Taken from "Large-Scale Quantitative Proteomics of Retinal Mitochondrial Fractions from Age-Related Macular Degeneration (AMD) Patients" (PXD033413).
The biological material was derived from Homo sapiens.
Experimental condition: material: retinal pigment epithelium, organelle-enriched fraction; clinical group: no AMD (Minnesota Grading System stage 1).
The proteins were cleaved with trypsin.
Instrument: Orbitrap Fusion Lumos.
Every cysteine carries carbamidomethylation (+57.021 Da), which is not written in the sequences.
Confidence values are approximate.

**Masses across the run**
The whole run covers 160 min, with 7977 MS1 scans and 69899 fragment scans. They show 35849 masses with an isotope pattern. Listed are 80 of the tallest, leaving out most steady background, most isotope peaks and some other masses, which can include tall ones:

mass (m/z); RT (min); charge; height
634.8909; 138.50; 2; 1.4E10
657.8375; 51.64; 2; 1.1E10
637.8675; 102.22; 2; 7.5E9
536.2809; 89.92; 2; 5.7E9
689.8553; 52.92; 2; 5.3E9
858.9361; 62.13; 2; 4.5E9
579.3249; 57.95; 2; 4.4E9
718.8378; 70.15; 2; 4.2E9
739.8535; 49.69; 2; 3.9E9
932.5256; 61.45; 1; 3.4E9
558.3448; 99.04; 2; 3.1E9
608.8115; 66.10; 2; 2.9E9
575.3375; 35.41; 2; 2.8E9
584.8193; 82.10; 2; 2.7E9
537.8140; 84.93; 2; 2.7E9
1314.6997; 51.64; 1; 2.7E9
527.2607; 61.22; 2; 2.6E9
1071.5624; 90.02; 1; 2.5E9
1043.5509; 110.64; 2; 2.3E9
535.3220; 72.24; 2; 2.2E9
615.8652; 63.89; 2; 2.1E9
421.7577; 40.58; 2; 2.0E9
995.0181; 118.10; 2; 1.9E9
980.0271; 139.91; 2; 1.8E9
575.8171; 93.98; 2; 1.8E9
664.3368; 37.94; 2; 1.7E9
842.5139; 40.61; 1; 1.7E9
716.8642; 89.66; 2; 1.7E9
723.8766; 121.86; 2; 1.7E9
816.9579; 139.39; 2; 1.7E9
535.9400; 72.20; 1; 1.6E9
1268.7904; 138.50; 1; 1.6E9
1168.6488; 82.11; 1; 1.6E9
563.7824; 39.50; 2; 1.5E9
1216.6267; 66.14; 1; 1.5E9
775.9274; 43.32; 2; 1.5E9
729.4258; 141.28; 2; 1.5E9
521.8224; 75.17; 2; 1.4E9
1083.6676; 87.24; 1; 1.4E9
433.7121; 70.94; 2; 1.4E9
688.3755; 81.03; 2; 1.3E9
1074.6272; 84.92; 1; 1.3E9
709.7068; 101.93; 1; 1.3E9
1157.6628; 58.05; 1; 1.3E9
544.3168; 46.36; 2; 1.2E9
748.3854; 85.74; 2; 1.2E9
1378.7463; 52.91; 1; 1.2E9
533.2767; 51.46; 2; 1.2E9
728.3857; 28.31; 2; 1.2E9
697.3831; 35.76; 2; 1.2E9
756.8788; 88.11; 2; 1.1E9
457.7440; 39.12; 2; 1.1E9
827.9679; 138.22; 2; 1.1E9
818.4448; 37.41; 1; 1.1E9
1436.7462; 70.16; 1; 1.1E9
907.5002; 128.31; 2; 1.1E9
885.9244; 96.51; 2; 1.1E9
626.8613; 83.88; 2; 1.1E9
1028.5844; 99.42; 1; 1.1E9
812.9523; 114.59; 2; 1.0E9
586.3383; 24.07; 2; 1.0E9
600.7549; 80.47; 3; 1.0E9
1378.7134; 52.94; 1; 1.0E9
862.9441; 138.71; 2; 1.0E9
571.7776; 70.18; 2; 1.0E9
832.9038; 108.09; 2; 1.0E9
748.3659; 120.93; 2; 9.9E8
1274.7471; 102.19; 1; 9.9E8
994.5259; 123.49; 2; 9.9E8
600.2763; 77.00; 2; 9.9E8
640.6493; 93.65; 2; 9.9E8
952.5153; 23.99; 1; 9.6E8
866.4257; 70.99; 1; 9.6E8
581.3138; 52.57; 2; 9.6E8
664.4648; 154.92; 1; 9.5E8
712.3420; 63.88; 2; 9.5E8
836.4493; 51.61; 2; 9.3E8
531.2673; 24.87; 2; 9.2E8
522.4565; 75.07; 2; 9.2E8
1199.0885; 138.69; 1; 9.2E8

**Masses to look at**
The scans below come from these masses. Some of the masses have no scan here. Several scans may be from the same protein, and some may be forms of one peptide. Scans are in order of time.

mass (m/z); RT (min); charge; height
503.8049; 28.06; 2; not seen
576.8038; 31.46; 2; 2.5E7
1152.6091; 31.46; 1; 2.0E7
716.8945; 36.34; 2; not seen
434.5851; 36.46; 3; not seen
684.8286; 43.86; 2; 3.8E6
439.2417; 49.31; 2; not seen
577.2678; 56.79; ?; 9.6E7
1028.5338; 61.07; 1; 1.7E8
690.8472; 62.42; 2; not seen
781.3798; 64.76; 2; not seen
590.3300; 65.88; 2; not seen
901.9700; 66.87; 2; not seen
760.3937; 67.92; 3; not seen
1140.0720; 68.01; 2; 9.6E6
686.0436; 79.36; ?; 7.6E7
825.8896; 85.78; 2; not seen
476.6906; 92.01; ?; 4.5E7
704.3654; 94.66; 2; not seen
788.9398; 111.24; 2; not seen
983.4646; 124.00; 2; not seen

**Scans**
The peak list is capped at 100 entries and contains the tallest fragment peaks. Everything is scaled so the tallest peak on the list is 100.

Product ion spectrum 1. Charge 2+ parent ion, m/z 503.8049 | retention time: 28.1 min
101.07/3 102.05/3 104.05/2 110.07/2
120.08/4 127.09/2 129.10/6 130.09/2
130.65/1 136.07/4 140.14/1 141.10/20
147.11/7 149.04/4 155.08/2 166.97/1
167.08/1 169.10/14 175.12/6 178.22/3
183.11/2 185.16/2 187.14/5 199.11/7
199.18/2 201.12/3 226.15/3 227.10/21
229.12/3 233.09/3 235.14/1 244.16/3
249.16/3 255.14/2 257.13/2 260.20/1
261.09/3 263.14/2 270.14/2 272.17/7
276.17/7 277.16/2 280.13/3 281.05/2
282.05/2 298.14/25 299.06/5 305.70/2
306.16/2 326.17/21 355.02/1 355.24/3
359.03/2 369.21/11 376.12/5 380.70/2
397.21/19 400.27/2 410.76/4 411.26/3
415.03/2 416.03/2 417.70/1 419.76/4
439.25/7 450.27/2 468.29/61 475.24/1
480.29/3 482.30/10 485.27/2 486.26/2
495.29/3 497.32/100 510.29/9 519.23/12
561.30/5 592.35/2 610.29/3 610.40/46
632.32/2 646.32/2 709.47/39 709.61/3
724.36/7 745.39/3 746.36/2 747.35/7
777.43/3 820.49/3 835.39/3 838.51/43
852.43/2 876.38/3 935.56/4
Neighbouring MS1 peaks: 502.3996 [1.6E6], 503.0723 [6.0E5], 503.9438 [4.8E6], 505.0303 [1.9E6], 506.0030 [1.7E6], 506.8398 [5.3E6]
Peaks accounted for: y4 (497.32), y8++ (468.29), y5 (610.40), y7 (838.51), y6 (709.47), b3 (298.14), int. PEV (326.17), int. PE (227.10), a2 (141.10), b4 (397.21), b2 (169.10), a4 (369.21), a5 (482.30), b5 (510.29), int. PEVL (439.25), int. PE-CO (199.11), y2 (272.17), y1 (175.12), y8 (935.56), y7-H2O++ (410.76), y7++ (419.76), int. PK (226.15), y6++ (355.24), b3-H2O (280.13), int. EV (229.12), y4++ (249.16), y4-NH3 (480.29), Imm-E (102.05), y7-H2O (820.49), int. EV-CO (201.12), precursor-NH3++ (495.29), y2-NH3 (255.14), a3 (270.14), y5++ (305.70), y3 (400.27)
What it could be:
1) APEVLPKPR [99%]

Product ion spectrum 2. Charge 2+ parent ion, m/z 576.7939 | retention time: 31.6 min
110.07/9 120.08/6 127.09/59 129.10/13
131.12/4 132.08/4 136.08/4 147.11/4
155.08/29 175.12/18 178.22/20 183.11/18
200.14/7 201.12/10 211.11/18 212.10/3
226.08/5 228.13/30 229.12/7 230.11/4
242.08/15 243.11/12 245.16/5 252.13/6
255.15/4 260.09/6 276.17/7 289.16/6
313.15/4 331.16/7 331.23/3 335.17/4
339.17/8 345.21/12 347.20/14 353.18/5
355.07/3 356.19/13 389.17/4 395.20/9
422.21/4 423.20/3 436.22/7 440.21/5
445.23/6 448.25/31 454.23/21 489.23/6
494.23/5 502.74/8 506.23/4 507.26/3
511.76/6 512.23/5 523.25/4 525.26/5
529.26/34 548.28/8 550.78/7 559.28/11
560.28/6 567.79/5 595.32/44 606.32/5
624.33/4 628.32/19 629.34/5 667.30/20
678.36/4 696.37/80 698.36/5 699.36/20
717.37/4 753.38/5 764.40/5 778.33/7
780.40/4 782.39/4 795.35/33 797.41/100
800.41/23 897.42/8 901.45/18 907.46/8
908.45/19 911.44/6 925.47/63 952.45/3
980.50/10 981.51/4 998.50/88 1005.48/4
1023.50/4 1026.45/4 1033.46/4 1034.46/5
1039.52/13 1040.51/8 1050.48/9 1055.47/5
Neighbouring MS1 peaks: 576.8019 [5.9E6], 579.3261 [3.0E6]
Peaks accounted for: y9 (998.50), a2 (127.09), y4 (529.26), b2 (155.08), y7 (800.41), y6 (699.36), y5 (628.32), y1 (175.12), y8 (901.45), y9-H2O (980.50), y10++ (548.28), b3 (252.13), precursor-H2O++ (567.79), b4 (353.18), b7-H2O (606.32), y4-NH3 (512.23), b7 (624.33), y7-H2O (782.39), b4-H2O (335.17), y2-NH3 (255.15), b6-H2O (507.26)
What it could be:
1) GPPTTAVPCPR [99%]

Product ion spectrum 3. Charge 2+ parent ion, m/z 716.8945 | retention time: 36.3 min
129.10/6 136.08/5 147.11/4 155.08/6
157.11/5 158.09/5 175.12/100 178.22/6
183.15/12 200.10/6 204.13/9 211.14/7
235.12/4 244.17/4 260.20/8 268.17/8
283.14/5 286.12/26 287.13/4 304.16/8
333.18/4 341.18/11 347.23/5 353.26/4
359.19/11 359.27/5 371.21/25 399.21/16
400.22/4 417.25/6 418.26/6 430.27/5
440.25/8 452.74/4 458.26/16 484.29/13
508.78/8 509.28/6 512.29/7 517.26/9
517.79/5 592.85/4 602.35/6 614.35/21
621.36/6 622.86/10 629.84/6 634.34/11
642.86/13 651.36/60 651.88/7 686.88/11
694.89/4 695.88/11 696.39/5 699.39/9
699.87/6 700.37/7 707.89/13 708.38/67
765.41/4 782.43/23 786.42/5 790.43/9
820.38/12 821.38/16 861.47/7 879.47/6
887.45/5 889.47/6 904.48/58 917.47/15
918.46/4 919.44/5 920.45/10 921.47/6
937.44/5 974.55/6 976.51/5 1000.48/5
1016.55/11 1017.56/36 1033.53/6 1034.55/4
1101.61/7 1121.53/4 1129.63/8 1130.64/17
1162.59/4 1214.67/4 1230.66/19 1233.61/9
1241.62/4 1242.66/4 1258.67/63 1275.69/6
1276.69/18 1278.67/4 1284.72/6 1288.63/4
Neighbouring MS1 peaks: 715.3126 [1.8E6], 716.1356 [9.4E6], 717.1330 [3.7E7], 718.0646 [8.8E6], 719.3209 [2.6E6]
Peaks accounted for: y1 (175.12), precursor-NH3++ (708.38), b11 (1258.67), y5 (651.36), y7-NH3 (904.48), y8-NH3 (1017.56), b3 (286.12), a4 (371.21), b7 (782.43), y10-NH3++ (614.35), y9-NH3 (1130.64), b4 (399.21), precursor-H2O++ (707.89), a5 (484.29), y11-NH3++ (642.86), int. PL-CO (183.15), y5-NH3 (634.34), b9 (1016.55), y10++ (622.86), y6-NH3 (790.43), int. GPL (268.17), b10 (1129.63), y2 (304.16), b8++ (440.25), b9++ (508.78), b5 (512.29), int. PL (211.14), y11-NH3 (1284.72), b11++ (629.84), y3 (417.25), int. GP (155.08), y8-NH3++ (509.28), y1-NH3 (158.09), y8++ (517.79), y1-H2O (157.11), y7-NH3++ (452.74), y2-NH3 (287.13), b7-NH3 (765.41), int. PH (235.12), y3-NH3 (400.22)
What it could be:
1) MGPLINRPHLER [99%]
Further peaks fit a co-eluting peptide: ISNRPAFMPSEGK/2 at m/z 717.36, with y1 (147.11), y2 (204.13), y3 (333.18), y5 (517.26), b8 (917.47), y11 (1233.61)

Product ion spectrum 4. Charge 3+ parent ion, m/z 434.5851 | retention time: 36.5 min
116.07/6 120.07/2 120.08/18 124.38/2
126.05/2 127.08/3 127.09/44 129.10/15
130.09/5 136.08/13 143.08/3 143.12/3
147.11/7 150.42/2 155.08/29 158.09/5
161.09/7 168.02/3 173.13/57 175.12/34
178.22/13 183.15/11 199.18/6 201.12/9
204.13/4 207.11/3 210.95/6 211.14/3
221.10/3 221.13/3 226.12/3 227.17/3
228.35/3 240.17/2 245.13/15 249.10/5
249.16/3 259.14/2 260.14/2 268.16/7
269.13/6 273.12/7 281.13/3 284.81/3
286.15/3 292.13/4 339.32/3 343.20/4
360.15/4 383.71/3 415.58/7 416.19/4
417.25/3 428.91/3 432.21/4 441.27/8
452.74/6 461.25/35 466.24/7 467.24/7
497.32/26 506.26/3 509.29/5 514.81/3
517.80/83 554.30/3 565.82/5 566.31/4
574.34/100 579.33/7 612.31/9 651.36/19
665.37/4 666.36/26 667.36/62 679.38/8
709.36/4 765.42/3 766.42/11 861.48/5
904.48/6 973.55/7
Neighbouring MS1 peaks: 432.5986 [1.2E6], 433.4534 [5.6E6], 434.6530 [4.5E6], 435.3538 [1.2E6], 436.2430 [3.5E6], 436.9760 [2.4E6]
Relative to scan 3, the neutral mass is about 131.04 Da lighter. The peaks in common include that scan's y1, y3, y5 and y8++. Shifted by that mass: that scan's b3 to 155.08 (b2 here), b4 to 268.16 (b3 here).
Peaks accounted for: y9++ (574.34), y8++ (517.80), a2 (127.09), y7++ (461.25), y1 (175.12), b2 (155.08), int. LINR (497.32), y5 (651.36), int. PL-CO (183.15), y10+++ (415.58), b3 (268.16), y7-NH3 (904.48), int. LI-CO (199.18), y7-NH3++ (452.74), y9-NH3++ (565.82), y1-NH3 (158.09), y3 (417.25), int. PL (211.14), precursor-NH3+++ (428.91), y4 (554.30), int. LI (227.17), y2-H2O (286.15), a3 (240.17)
What it could be:
1) GPLINRPHLER [99%]

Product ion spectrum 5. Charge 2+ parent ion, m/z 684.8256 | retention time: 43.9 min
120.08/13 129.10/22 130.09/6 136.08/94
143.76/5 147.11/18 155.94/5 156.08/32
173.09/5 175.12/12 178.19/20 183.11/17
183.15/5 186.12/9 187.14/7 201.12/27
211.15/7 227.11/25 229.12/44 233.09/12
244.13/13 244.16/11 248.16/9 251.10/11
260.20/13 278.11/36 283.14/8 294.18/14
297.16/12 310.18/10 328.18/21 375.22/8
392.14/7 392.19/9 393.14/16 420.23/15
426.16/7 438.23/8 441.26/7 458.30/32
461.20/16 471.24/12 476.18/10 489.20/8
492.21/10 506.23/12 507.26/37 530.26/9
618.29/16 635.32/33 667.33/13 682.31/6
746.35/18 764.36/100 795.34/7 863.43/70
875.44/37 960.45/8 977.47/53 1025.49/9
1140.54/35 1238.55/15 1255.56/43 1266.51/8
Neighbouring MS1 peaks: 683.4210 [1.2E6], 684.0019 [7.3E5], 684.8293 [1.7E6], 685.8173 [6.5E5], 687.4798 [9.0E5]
Peaks accounted for: y6 (764.36), Imm-Y (136.08), y7 (863.43), y8 (977.47), b2 (229.12), y10 (1255.56), y4 (507.26), int. YN (278.11), y9 (1140.54), y5 (635.32), a2 (201.12), y1-H2O (129.10), y1 (147.11), y6-H2O (746.35), int. DYN (393.14), y5-NH3 (618.29), y10-NH3 (1238.55), y3 (420.23), y2 (260.20), b4 (506.23), int. DYNV (492.21), b3 (392.19), b4-NH3 (489.20), y8-NH3 (960.45), y1-NH3 (130.09)
What it could be:
1) IDYNVEQSCIK [99%]

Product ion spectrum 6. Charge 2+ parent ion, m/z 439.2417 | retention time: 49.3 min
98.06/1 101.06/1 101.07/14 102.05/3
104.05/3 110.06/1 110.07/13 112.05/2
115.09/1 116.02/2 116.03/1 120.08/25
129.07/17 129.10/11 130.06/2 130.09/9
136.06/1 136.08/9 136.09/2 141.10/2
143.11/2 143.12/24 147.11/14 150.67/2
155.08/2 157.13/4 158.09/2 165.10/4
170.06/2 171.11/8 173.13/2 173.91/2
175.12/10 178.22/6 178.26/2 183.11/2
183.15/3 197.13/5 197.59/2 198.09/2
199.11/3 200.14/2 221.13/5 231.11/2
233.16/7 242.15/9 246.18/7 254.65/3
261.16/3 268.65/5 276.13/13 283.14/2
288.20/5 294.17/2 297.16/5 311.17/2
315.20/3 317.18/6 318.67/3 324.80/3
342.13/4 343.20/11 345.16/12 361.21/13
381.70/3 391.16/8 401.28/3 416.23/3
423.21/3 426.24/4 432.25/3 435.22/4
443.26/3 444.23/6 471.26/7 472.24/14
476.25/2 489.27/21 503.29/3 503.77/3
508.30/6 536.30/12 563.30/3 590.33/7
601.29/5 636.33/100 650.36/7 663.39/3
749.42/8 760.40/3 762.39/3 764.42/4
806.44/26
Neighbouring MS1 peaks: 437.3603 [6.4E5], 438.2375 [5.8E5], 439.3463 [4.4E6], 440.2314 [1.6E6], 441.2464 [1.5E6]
Peaks accounted for: y5 (636.33), y7 (806.44), Imm-F (120.08), int. GI-CO (143.12), y4 (489.27), b2 (129.07), y1 (147.11), a2 (101.07), y4-NH3 (472.24), y3 (361.21), int. FQ (276.13), y1-H2O (129.10), y3-H2O (343.20), b3 (242.15), y1-NH3 (130.09), int. GI (171.11), y6 (749.42), int. FQS[Formyl] (391.16), y2 (246.18), int. IF-CO (233.16), y4-H2O (471.26), int. IF (261.16), y5++ (318.67)
What it could be:
1) AGIFQS[Formyl]VK [90%]

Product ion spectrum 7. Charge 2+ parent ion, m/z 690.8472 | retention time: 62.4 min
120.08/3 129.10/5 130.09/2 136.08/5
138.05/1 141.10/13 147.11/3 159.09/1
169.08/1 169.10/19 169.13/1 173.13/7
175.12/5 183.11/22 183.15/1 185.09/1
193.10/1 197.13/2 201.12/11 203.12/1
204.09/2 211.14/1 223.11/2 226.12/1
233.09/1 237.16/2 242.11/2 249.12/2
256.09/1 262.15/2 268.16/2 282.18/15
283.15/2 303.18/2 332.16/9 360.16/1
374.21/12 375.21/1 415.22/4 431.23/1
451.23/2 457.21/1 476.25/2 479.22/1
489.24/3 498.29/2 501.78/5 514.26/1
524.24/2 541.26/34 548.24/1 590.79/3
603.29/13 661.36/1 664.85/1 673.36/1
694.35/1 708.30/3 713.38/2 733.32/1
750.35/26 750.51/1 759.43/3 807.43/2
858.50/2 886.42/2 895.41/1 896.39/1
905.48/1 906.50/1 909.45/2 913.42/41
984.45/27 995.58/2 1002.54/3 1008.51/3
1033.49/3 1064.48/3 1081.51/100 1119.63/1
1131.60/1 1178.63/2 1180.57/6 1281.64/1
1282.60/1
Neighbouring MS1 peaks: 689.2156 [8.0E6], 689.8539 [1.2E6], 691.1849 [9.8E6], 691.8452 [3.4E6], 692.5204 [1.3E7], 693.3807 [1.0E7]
Peaks accounted for: y9 (1081.51), y7 (913.42), y9++ (541.26), y8 (984.45), y6 (750.35), b2-H2O (183.11), int. PA (169.10), b3-H2O (282.18), int. PA-CO (141.10), y5 (603.29), y3 (374.21), b2 (201.12), int. PAY (332.16), a2 (173.13), y10 (1180.57), y1 (175.12), Imm-Y (136.08), Imm-F (120.08), y9-NH3 (1064.48), y4 (489.24), y10++ (590.79), int. PAYFND (708.30), int. VP (197.13), int. VPA (268.16), y2 (303.18), y7++ (457.21), int. VP-CO (169.13), y6-NH3 (733.32), int. VPAY (431.23), y7-NH3 (896.39), y7-H2O (895.41)
What it could be:
1) VTVPAYFNDAQR [99%]

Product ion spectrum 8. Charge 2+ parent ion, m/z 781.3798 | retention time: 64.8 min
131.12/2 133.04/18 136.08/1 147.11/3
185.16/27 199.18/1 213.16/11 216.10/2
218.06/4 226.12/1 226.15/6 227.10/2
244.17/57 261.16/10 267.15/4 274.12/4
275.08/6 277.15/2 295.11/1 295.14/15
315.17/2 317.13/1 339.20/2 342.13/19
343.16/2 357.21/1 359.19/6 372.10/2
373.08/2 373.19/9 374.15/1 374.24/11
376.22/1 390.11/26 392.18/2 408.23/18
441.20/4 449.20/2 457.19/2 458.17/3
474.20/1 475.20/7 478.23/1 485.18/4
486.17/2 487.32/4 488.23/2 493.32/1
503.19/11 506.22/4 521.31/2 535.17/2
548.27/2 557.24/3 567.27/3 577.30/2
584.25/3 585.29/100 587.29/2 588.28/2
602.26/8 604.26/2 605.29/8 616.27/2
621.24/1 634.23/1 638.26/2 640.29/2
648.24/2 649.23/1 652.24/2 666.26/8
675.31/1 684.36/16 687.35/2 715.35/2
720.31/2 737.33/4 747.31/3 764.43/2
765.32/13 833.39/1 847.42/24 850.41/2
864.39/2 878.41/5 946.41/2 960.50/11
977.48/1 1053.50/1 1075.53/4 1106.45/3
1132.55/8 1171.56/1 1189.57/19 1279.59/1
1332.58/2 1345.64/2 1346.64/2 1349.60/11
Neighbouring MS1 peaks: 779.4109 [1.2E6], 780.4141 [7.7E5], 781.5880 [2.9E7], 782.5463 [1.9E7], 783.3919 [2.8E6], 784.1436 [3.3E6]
Peaks accounted for: y5 (585.29), y2 (244.17), a2 (185.16), int. CGGD (390.11), y7 (847.42), y11 (1189.57), int. PED (342.13), Imm-C(cam) (133.04), y6 (684.36), b2 (213.16), y12 (1349.60), y8 (960.50), b3 (373.19), b6 (602.26), y10 (1132.55), y2-H2O (226.15), int. CGG (275.08), y3 (359.19), b8 (878.41), int. CG (218.06), int. VPED (441.20), int. LC (274.12), y9 (1075.53), y1 (147.11), y5-H2O (567.27), b6-H2O (584.25), b7 (715.35), int. GGDI (343.16), a8 (850.41), int. DIY (392.18), a7 (687.35), y12-NH3 (1332.58), int. PE (227.10), int. IY (277.15), int. GDIY (449.20), Imm-Y (136.08), b9 (977.48), y12++ (675.31), int. IYV (376.22), y11-H2O (1171.56)
What it could be:
1) VLCGGDIYVPEDPK [99%]

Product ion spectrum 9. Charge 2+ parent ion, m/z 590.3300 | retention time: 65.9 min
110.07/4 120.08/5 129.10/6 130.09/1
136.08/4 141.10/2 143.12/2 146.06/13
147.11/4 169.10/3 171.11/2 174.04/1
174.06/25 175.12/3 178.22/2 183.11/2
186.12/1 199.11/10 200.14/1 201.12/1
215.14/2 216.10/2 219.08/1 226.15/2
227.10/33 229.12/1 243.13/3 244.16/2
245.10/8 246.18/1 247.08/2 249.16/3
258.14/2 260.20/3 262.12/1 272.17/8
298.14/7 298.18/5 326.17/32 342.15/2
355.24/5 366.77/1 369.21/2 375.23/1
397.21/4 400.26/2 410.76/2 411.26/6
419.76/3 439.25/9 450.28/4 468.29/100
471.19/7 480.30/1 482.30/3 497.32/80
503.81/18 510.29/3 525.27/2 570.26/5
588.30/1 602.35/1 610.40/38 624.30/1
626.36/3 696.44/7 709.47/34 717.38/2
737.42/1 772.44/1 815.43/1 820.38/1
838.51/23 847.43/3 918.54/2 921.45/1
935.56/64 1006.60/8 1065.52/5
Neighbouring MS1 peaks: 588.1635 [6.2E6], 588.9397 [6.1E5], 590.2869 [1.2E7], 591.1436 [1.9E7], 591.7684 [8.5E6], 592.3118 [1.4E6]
Compared with scan 1, this peptide measures about 173.05 Da heavier. The peaks in common include that scan's y4, y5, y6, y6++, y7, y7++, y8 and y8++. Moved by the same mass: scan 1's b2 to 342.15 (b3 here), b3 to 471.19 (b4 here), b4 to 570.26 (b5 here).
Peaks accounted for: y8++ (468.29), y4 (497.32), y8 (935.56), y5 (610.40), y6 (709.47), int. PE (227.10), int. PEV (326.17), b1 (174.06), y7 (838.51), y9++ (503.81), a1 (146.06), int. PE-CO (199.11), int. PEVL (439.25), b2 (245.10), y2 (272.17), y9 (1006.60), b4 (471.19), int. APE (298.14), b5 (570.26), y6++ (355.24), int. APEV (397.21), y1 (175.12), y7++ (419.76), int. AP (169.10), int. AP-CO (141.10), int. PK (226.15), y7-H2O++ (410.76), y3 (400.26), y8-NH3 (918.54), b3 (342.15), y4-NH3 (480.30), int. EV-CO (201.12), int. EV (229.12)
What it could be:
1) [Acetyl]-MAPEVLPKPR [99%]

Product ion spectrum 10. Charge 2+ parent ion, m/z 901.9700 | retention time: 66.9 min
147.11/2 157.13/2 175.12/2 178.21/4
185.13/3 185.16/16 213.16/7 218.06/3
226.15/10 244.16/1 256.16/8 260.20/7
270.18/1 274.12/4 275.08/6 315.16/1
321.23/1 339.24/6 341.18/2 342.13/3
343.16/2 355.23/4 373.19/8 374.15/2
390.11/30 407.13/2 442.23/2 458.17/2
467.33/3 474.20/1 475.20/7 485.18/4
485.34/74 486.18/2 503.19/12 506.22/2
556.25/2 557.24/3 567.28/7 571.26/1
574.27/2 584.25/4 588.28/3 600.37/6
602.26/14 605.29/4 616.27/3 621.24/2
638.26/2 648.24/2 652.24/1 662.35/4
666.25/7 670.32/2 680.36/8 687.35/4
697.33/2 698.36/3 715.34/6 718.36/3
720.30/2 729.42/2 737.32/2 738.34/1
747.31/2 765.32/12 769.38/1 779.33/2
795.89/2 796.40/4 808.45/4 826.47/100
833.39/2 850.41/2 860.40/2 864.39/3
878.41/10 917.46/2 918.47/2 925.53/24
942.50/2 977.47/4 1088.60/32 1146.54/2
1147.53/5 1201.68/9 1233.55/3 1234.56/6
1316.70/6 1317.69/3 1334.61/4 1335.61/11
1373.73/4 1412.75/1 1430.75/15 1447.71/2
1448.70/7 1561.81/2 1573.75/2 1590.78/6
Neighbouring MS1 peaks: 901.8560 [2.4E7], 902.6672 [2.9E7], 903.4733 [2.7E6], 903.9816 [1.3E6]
Relative to scan 8, the neutral mass is about 241.18 Da heavier. The peaks in common include scan 8's b2, b3, b6, b7, b8, b9 and y1. Shifted by that mass: scan 8's y2 to 485.34 (y4 here), y3 to 600.37 (y5 here), y5 to 826.47 (y7 here), y6 to 925.53 (y8 here), y7 to 1088.60 (y9 here).
Peaks accounted for: y7 (826.47), y4 (485.34), y9 (1088.60), int. CGGD (390.11), y8 (925.53), a2 (185.16), y13 (1430.75), b6 (602.26), int. PK (226.15), b8 (878.41), y10 (1201.68), b3 (373.19), int. PEDPKL (680.36), int. PEDPK (567.28), b2 (213.16), y2 (260.20), y5 (600.37), b7 (715.34), y14 (1590.78), y11 (1316.70), int. CGG (275.08), int. PKL (339.24), y12 (1373.73), b9 (977.47), b6-H2O (584.25), y14++ iso1 (796.40), a7 (687.35), int. LC (274.12), y7-H2O (808.45), int. CG (218.06), int. PED (342.13), y4-H2O (467.33), y14++ (795.89), int. GGDI (343.16), a8 (850.41), b8-H2O (860.40), y1 (147.11), b7-H2O (697.33), y6 (729.42), int. DPK (341.18), y14-NH3 (1573.75), y13-H2O (1412.75)
What it could be:
1) VLCGGDIYVPEDPKLK [99%]
Further peaks fit a co-eluting peptide: AIAVLTSGGDAQGMNAAVR/2 at m/z 901.46, with y1 (175.12), b2 (185.13), b3 (256.16), b4 (355.23), y7 (718.36), y9 (917.46), y13 (1233.55), y14 (1334.61)

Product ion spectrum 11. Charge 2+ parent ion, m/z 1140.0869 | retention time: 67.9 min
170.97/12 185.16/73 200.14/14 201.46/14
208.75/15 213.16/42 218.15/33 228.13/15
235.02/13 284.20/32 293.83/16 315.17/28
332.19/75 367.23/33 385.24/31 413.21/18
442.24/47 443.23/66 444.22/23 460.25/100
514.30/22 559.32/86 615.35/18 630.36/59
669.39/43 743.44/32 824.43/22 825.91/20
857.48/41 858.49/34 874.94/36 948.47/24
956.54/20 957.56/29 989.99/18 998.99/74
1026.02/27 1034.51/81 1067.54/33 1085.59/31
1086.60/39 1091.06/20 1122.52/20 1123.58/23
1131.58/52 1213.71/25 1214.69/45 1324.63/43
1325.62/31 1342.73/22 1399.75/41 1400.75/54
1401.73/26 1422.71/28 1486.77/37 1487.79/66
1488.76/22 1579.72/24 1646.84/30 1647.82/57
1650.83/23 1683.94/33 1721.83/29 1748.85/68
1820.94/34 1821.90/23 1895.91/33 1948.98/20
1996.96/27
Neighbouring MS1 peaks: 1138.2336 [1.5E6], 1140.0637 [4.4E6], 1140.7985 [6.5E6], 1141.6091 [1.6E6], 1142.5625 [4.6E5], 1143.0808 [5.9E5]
Peaks accounted for: y4 (460.25), y5 (559.32), y3 (332.19), a2 (185.16), y14 iso1 (1487.79), y4-NH3 (443.23), y6 (630.36), y13 iso1 (1400.75), precursor-NH3++ (1131.58), b2 (213.16), y13 (1399.75), y8 (857.48), y10 iso1 (1086.60), y14 (1486.77), y2 (218.15), b4-H2O (367.23), b3 (284.20), y7 (743.44), y10 (1085.59), b4 (385.24), y15 (1646.84), y3-NH3 (315.17), b13 (1422.71), y11 (1213.71), y12 (1342.73), b5-H2O (514.30), y9 (956.54), y18-NH3++ (989.99), b6-H2O (615.35), int. AVQN (413.21), int. NL (228.13), y2-H2O (200.14)
What it could be:
1) VIATFTCSGEKEVNLAVQNAK [99%]

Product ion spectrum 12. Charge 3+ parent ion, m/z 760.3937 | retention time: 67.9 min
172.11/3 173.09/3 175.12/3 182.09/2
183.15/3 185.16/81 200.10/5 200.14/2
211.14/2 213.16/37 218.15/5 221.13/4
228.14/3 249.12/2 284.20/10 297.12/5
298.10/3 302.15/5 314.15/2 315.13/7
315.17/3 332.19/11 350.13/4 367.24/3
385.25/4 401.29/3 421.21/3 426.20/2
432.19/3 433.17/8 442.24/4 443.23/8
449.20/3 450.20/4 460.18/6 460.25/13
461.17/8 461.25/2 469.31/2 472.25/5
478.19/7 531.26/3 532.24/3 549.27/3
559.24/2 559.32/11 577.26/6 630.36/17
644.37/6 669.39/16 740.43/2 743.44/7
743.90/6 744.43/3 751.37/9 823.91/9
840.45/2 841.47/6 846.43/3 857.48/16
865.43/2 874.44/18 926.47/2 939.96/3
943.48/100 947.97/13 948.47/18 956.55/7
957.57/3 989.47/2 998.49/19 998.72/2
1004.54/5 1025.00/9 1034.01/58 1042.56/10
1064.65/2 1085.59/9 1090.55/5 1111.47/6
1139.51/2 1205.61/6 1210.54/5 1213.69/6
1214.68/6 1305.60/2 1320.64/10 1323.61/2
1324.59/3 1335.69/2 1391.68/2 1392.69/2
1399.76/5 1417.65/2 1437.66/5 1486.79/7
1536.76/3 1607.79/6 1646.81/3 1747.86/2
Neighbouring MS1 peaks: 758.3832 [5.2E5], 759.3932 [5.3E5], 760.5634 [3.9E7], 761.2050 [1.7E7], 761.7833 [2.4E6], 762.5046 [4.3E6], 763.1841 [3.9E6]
The same neutral mass as scan 11, in a different charge state and at about the same time. Recurring here: scan 11's y7, y8, y9, y10, y11, y13, y14 and y15.
Peaks accounted for: a2 (185.16), y19++ (1034.01), b2 (213.16), y18++ (998.49), y16++ (874.44), y17++ iso1 (948.47), y6 (630.36), y8 (857.48), y4 (460.25), y17++ (947.97), y3 (332.19), y5 (559.32), b3 (284.20), y19-H2O++ (1025.00), y15++ (823.91), y10 (1085.59), y4-NH3 (443.23), y7 (743.44), y9 (956.55), y14 (1486.79), y11 iso1 (1214.68), y11 (1213.69), y14++ (743.90), y13 (1399.76), y2 (218.15), y20++ (1090.55), int. TF-CO (221.13), b4 (385.25), y4-H2O (442.24), int. NL (228.14), int. AT (173.09), b4-H2O (367.24), y15 (1646.81), int. ATFT (421.21), y3-NH3 (315.17), y2-H2O (200.14), int. TF (249.12), y16 (1747.86), b12 (1323.61), int. QNA (314.15), b12-H2O (1305.60), y16-H2O++ (865.43)
What it could be:
1) VIATFTCSGEKEVNLAVQNAK [99%]

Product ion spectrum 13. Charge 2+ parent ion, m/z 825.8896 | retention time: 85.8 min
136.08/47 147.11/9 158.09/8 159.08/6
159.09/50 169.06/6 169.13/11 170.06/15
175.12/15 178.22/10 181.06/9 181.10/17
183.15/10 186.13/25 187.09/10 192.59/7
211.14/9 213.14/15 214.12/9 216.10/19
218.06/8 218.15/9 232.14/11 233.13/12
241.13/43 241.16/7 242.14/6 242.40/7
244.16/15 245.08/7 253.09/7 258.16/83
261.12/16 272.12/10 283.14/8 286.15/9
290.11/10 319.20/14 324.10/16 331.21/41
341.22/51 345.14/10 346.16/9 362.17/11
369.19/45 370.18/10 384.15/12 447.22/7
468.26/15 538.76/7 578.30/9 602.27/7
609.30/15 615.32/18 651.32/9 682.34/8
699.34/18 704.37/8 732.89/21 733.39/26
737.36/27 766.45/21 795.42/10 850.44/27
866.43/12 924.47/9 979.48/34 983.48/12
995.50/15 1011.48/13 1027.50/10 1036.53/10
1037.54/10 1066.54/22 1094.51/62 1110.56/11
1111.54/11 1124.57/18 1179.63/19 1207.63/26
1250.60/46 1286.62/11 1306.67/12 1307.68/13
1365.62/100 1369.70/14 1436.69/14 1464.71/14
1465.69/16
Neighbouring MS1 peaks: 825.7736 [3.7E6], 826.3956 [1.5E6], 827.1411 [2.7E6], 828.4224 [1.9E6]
Peaks accounted for: y12 (1365.62), a2 (258.16), y9 (1094.51), Imm-W (159.09), Imm-Y (136.08), y11 (1250.60), y3 (331.21), y8 (979.48), y6 (737.36), y7 (850.44), y5 (609.30), y1 (175.12), y13 (1464.71), y2 (232.14), int. VDG (272.12), b2 (286.15), y1-NH3 (158.09), y9-H2O++ (538.76)
What it could be:
1) WVDGVDEIQYDVGR [99%]

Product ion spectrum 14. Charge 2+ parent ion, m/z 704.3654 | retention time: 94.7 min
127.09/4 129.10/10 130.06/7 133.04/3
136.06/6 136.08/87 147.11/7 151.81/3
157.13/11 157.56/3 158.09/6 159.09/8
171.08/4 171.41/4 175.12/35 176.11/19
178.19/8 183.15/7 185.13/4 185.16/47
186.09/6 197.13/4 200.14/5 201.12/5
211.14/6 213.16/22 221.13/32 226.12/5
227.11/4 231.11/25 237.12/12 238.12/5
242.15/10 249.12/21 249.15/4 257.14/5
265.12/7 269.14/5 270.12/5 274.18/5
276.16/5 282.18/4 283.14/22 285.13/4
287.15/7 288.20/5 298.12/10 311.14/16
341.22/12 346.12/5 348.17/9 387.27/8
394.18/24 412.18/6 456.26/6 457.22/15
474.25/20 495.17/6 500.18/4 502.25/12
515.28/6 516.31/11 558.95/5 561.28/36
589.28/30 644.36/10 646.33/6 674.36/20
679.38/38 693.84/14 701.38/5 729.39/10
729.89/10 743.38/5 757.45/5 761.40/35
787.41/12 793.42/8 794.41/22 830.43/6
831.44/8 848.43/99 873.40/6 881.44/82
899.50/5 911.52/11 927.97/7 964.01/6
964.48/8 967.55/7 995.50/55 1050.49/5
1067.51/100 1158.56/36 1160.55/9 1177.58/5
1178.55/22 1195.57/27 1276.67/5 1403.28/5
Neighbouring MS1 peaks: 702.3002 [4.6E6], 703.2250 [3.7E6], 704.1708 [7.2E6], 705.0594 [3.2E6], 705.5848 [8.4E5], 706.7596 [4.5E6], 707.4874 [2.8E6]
Peaks accounted for: y8 (1067.51), Imm-Y (136.08), y7 (881.44), a2 (185.16), y5 (679.38), y1 (175.12), y9-H2O++ (589.28), y9 (1195.57), y6 (794.41), y9-NH3 (1178.55), b2 (213.16), b3 (341.22), y4 (516.31), y3 (387.27), Imm-W (159.09), int. SDYE (495.17), y1-NH3 (158.09), y8-NH3 (1050.49), y2 (274.18)
What it could be:
1) VLQWSDYEIVR [99%]

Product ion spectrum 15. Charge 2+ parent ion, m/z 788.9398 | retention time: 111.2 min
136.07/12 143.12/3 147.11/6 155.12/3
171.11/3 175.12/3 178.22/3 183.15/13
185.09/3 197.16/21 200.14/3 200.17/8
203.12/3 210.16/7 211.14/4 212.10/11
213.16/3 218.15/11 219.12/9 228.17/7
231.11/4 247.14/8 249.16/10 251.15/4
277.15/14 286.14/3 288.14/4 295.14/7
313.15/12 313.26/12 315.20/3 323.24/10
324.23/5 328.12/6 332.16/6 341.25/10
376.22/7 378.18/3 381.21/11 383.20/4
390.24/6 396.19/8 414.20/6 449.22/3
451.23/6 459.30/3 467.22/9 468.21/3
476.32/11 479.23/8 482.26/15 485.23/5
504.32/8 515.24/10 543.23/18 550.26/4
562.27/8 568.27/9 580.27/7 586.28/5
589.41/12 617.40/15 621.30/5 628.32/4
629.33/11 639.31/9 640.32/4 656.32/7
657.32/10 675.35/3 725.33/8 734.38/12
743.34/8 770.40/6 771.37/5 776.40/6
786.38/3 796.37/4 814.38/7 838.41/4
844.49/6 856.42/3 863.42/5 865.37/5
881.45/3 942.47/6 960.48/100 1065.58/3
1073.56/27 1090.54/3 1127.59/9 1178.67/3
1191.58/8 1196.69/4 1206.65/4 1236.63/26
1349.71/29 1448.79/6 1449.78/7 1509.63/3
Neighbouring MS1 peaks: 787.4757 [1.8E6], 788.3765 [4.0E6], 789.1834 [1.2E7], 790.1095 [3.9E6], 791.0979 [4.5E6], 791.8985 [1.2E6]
Peaks accounted for: y8 (960.48), y11 (1349.71), y9 (1073.56), y10 (1236.63), b5 (617.40), y4 (482.26), int. LY (277.15), Imm-Y (136.07), a3 (313.26), a5 (589.41), y3 (381.21), a4 (476.32), y2 (218.15), y5 (629.33), b3 (341.25), b3-H2O (323.24), int. LY-CO (249.16), int. PSFFTY (743.34), b4 (504.32), int. FFT (396.19), a2 (200.17), int. PSFFT (580.27), b2 (228.17), b2-H2O (210.16), int. VLY (376.22), y12 iso1 (1449.78), y6 (776.40), y12 (1448.79), y1 (147.11), int. PSF (332.16), int. LYL (390.24), y8-H2O (942.47), b3-NH3 (324.23), y7 (863.42), b2-NH3 (211.14), int. VL (213.16), b10-H2O (1178.67), int. PS (185.09), y2-H2O (200.14)
What it could be:
1) KVLYLPSFFTYAK [99%]

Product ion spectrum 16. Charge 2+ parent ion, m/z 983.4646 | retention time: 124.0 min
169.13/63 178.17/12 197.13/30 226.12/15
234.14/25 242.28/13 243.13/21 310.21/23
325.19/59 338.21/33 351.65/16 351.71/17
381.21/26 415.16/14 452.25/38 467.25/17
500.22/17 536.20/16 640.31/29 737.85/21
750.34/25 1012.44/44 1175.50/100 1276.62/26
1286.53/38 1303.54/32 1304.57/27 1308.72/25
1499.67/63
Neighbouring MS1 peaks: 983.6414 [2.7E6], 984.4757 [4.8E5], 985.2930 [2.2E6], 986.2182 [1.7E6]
Peaks accounted for: y10 (1175.50), y13 (1499.67), int. PVQ (325.19), y9 (1012.44), y11-NH3 (1286.53), y4 (452.25), b3 (338.21), y11 (1303.54), a2 (197.13), y6 (640.31), y3 (381.21), y2 (234.14), y13++ (750.34), a3 (310.21), int. IE (243.13), b4 (467.25), int. QYDE (536.20)
What it could be:
1) [Gln->pyro-Glu]-QLIEPVQYDEQGMAFSK [99%]

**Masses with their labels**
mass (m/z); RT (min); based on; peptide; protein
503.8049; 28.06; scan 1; APEVLPKPR; COX6C
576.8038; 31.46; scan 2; GPPTTAVPCPR; FAM8A1
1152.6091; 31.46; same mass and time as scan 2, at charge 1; GPPTTAVPCPR; FAM8A1
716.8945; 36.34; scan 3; MGPLINRPHLER; ALDH9A1
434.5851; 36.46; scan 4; GPLINRPHLER; ALDH9A1
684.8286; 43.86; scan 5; IDYNVEQSCIK; STX16
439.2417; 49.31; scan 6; AGIFQS[Formyl]VK; COX6C
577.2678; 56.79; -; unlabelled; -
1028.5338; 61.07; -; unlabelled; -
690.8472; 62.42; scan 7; VTVPAYFNDAQR; HSPA5
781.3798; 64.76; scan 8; VLCGGDIYVPEDPK; ALDH9A1
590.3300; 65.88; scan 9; [Acetyl]-MAPEVLPKPR; COX6C
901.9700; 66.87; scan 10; VLCGGDIYVPEDPKLK; ALDH9A1
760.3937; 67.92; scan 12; VIATFTCSGEKEVNLAVQNAK; ALDH9A1
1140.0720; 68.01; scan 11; VIATFTCSGEKEVNLAVQNAK; ALDH9A1
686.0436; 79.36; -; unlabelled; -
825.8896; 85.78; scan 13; WVDGVDEIQYDVGR; STX16
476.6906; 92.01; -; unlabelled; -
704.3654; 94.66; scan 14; VLQWSDYEIVR; RAB29
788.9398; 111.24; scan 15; KVLYLPSFFTYAK; MTCH1
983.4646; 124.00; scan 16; [Gln->pyro-Glu]-QLIEPVQYDEQGMAFSK; MRPS9

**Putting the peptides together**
- Scans 1, 6 and 9: 3 peptides of Cytochrome c oxidase subunit 6C (COX6C, P09669). These scans cover residues 1-10 and 68-75 of its 75 residues.
- Scans 3, 4, 8, 10, 11 and 12: 5 peptides of 4-trimethylaminobutyraldehyde dehydrogenase (ALDH9A1, P49189). These scans cover residues 39-59, 327-338 and 353-368 of its 494 residues.
- Scans 5 and 13: 2 peptides of Syntaxin-16 (STX16, O14662). These scans cover residues 78-91 and 271-281 of its 325 residues.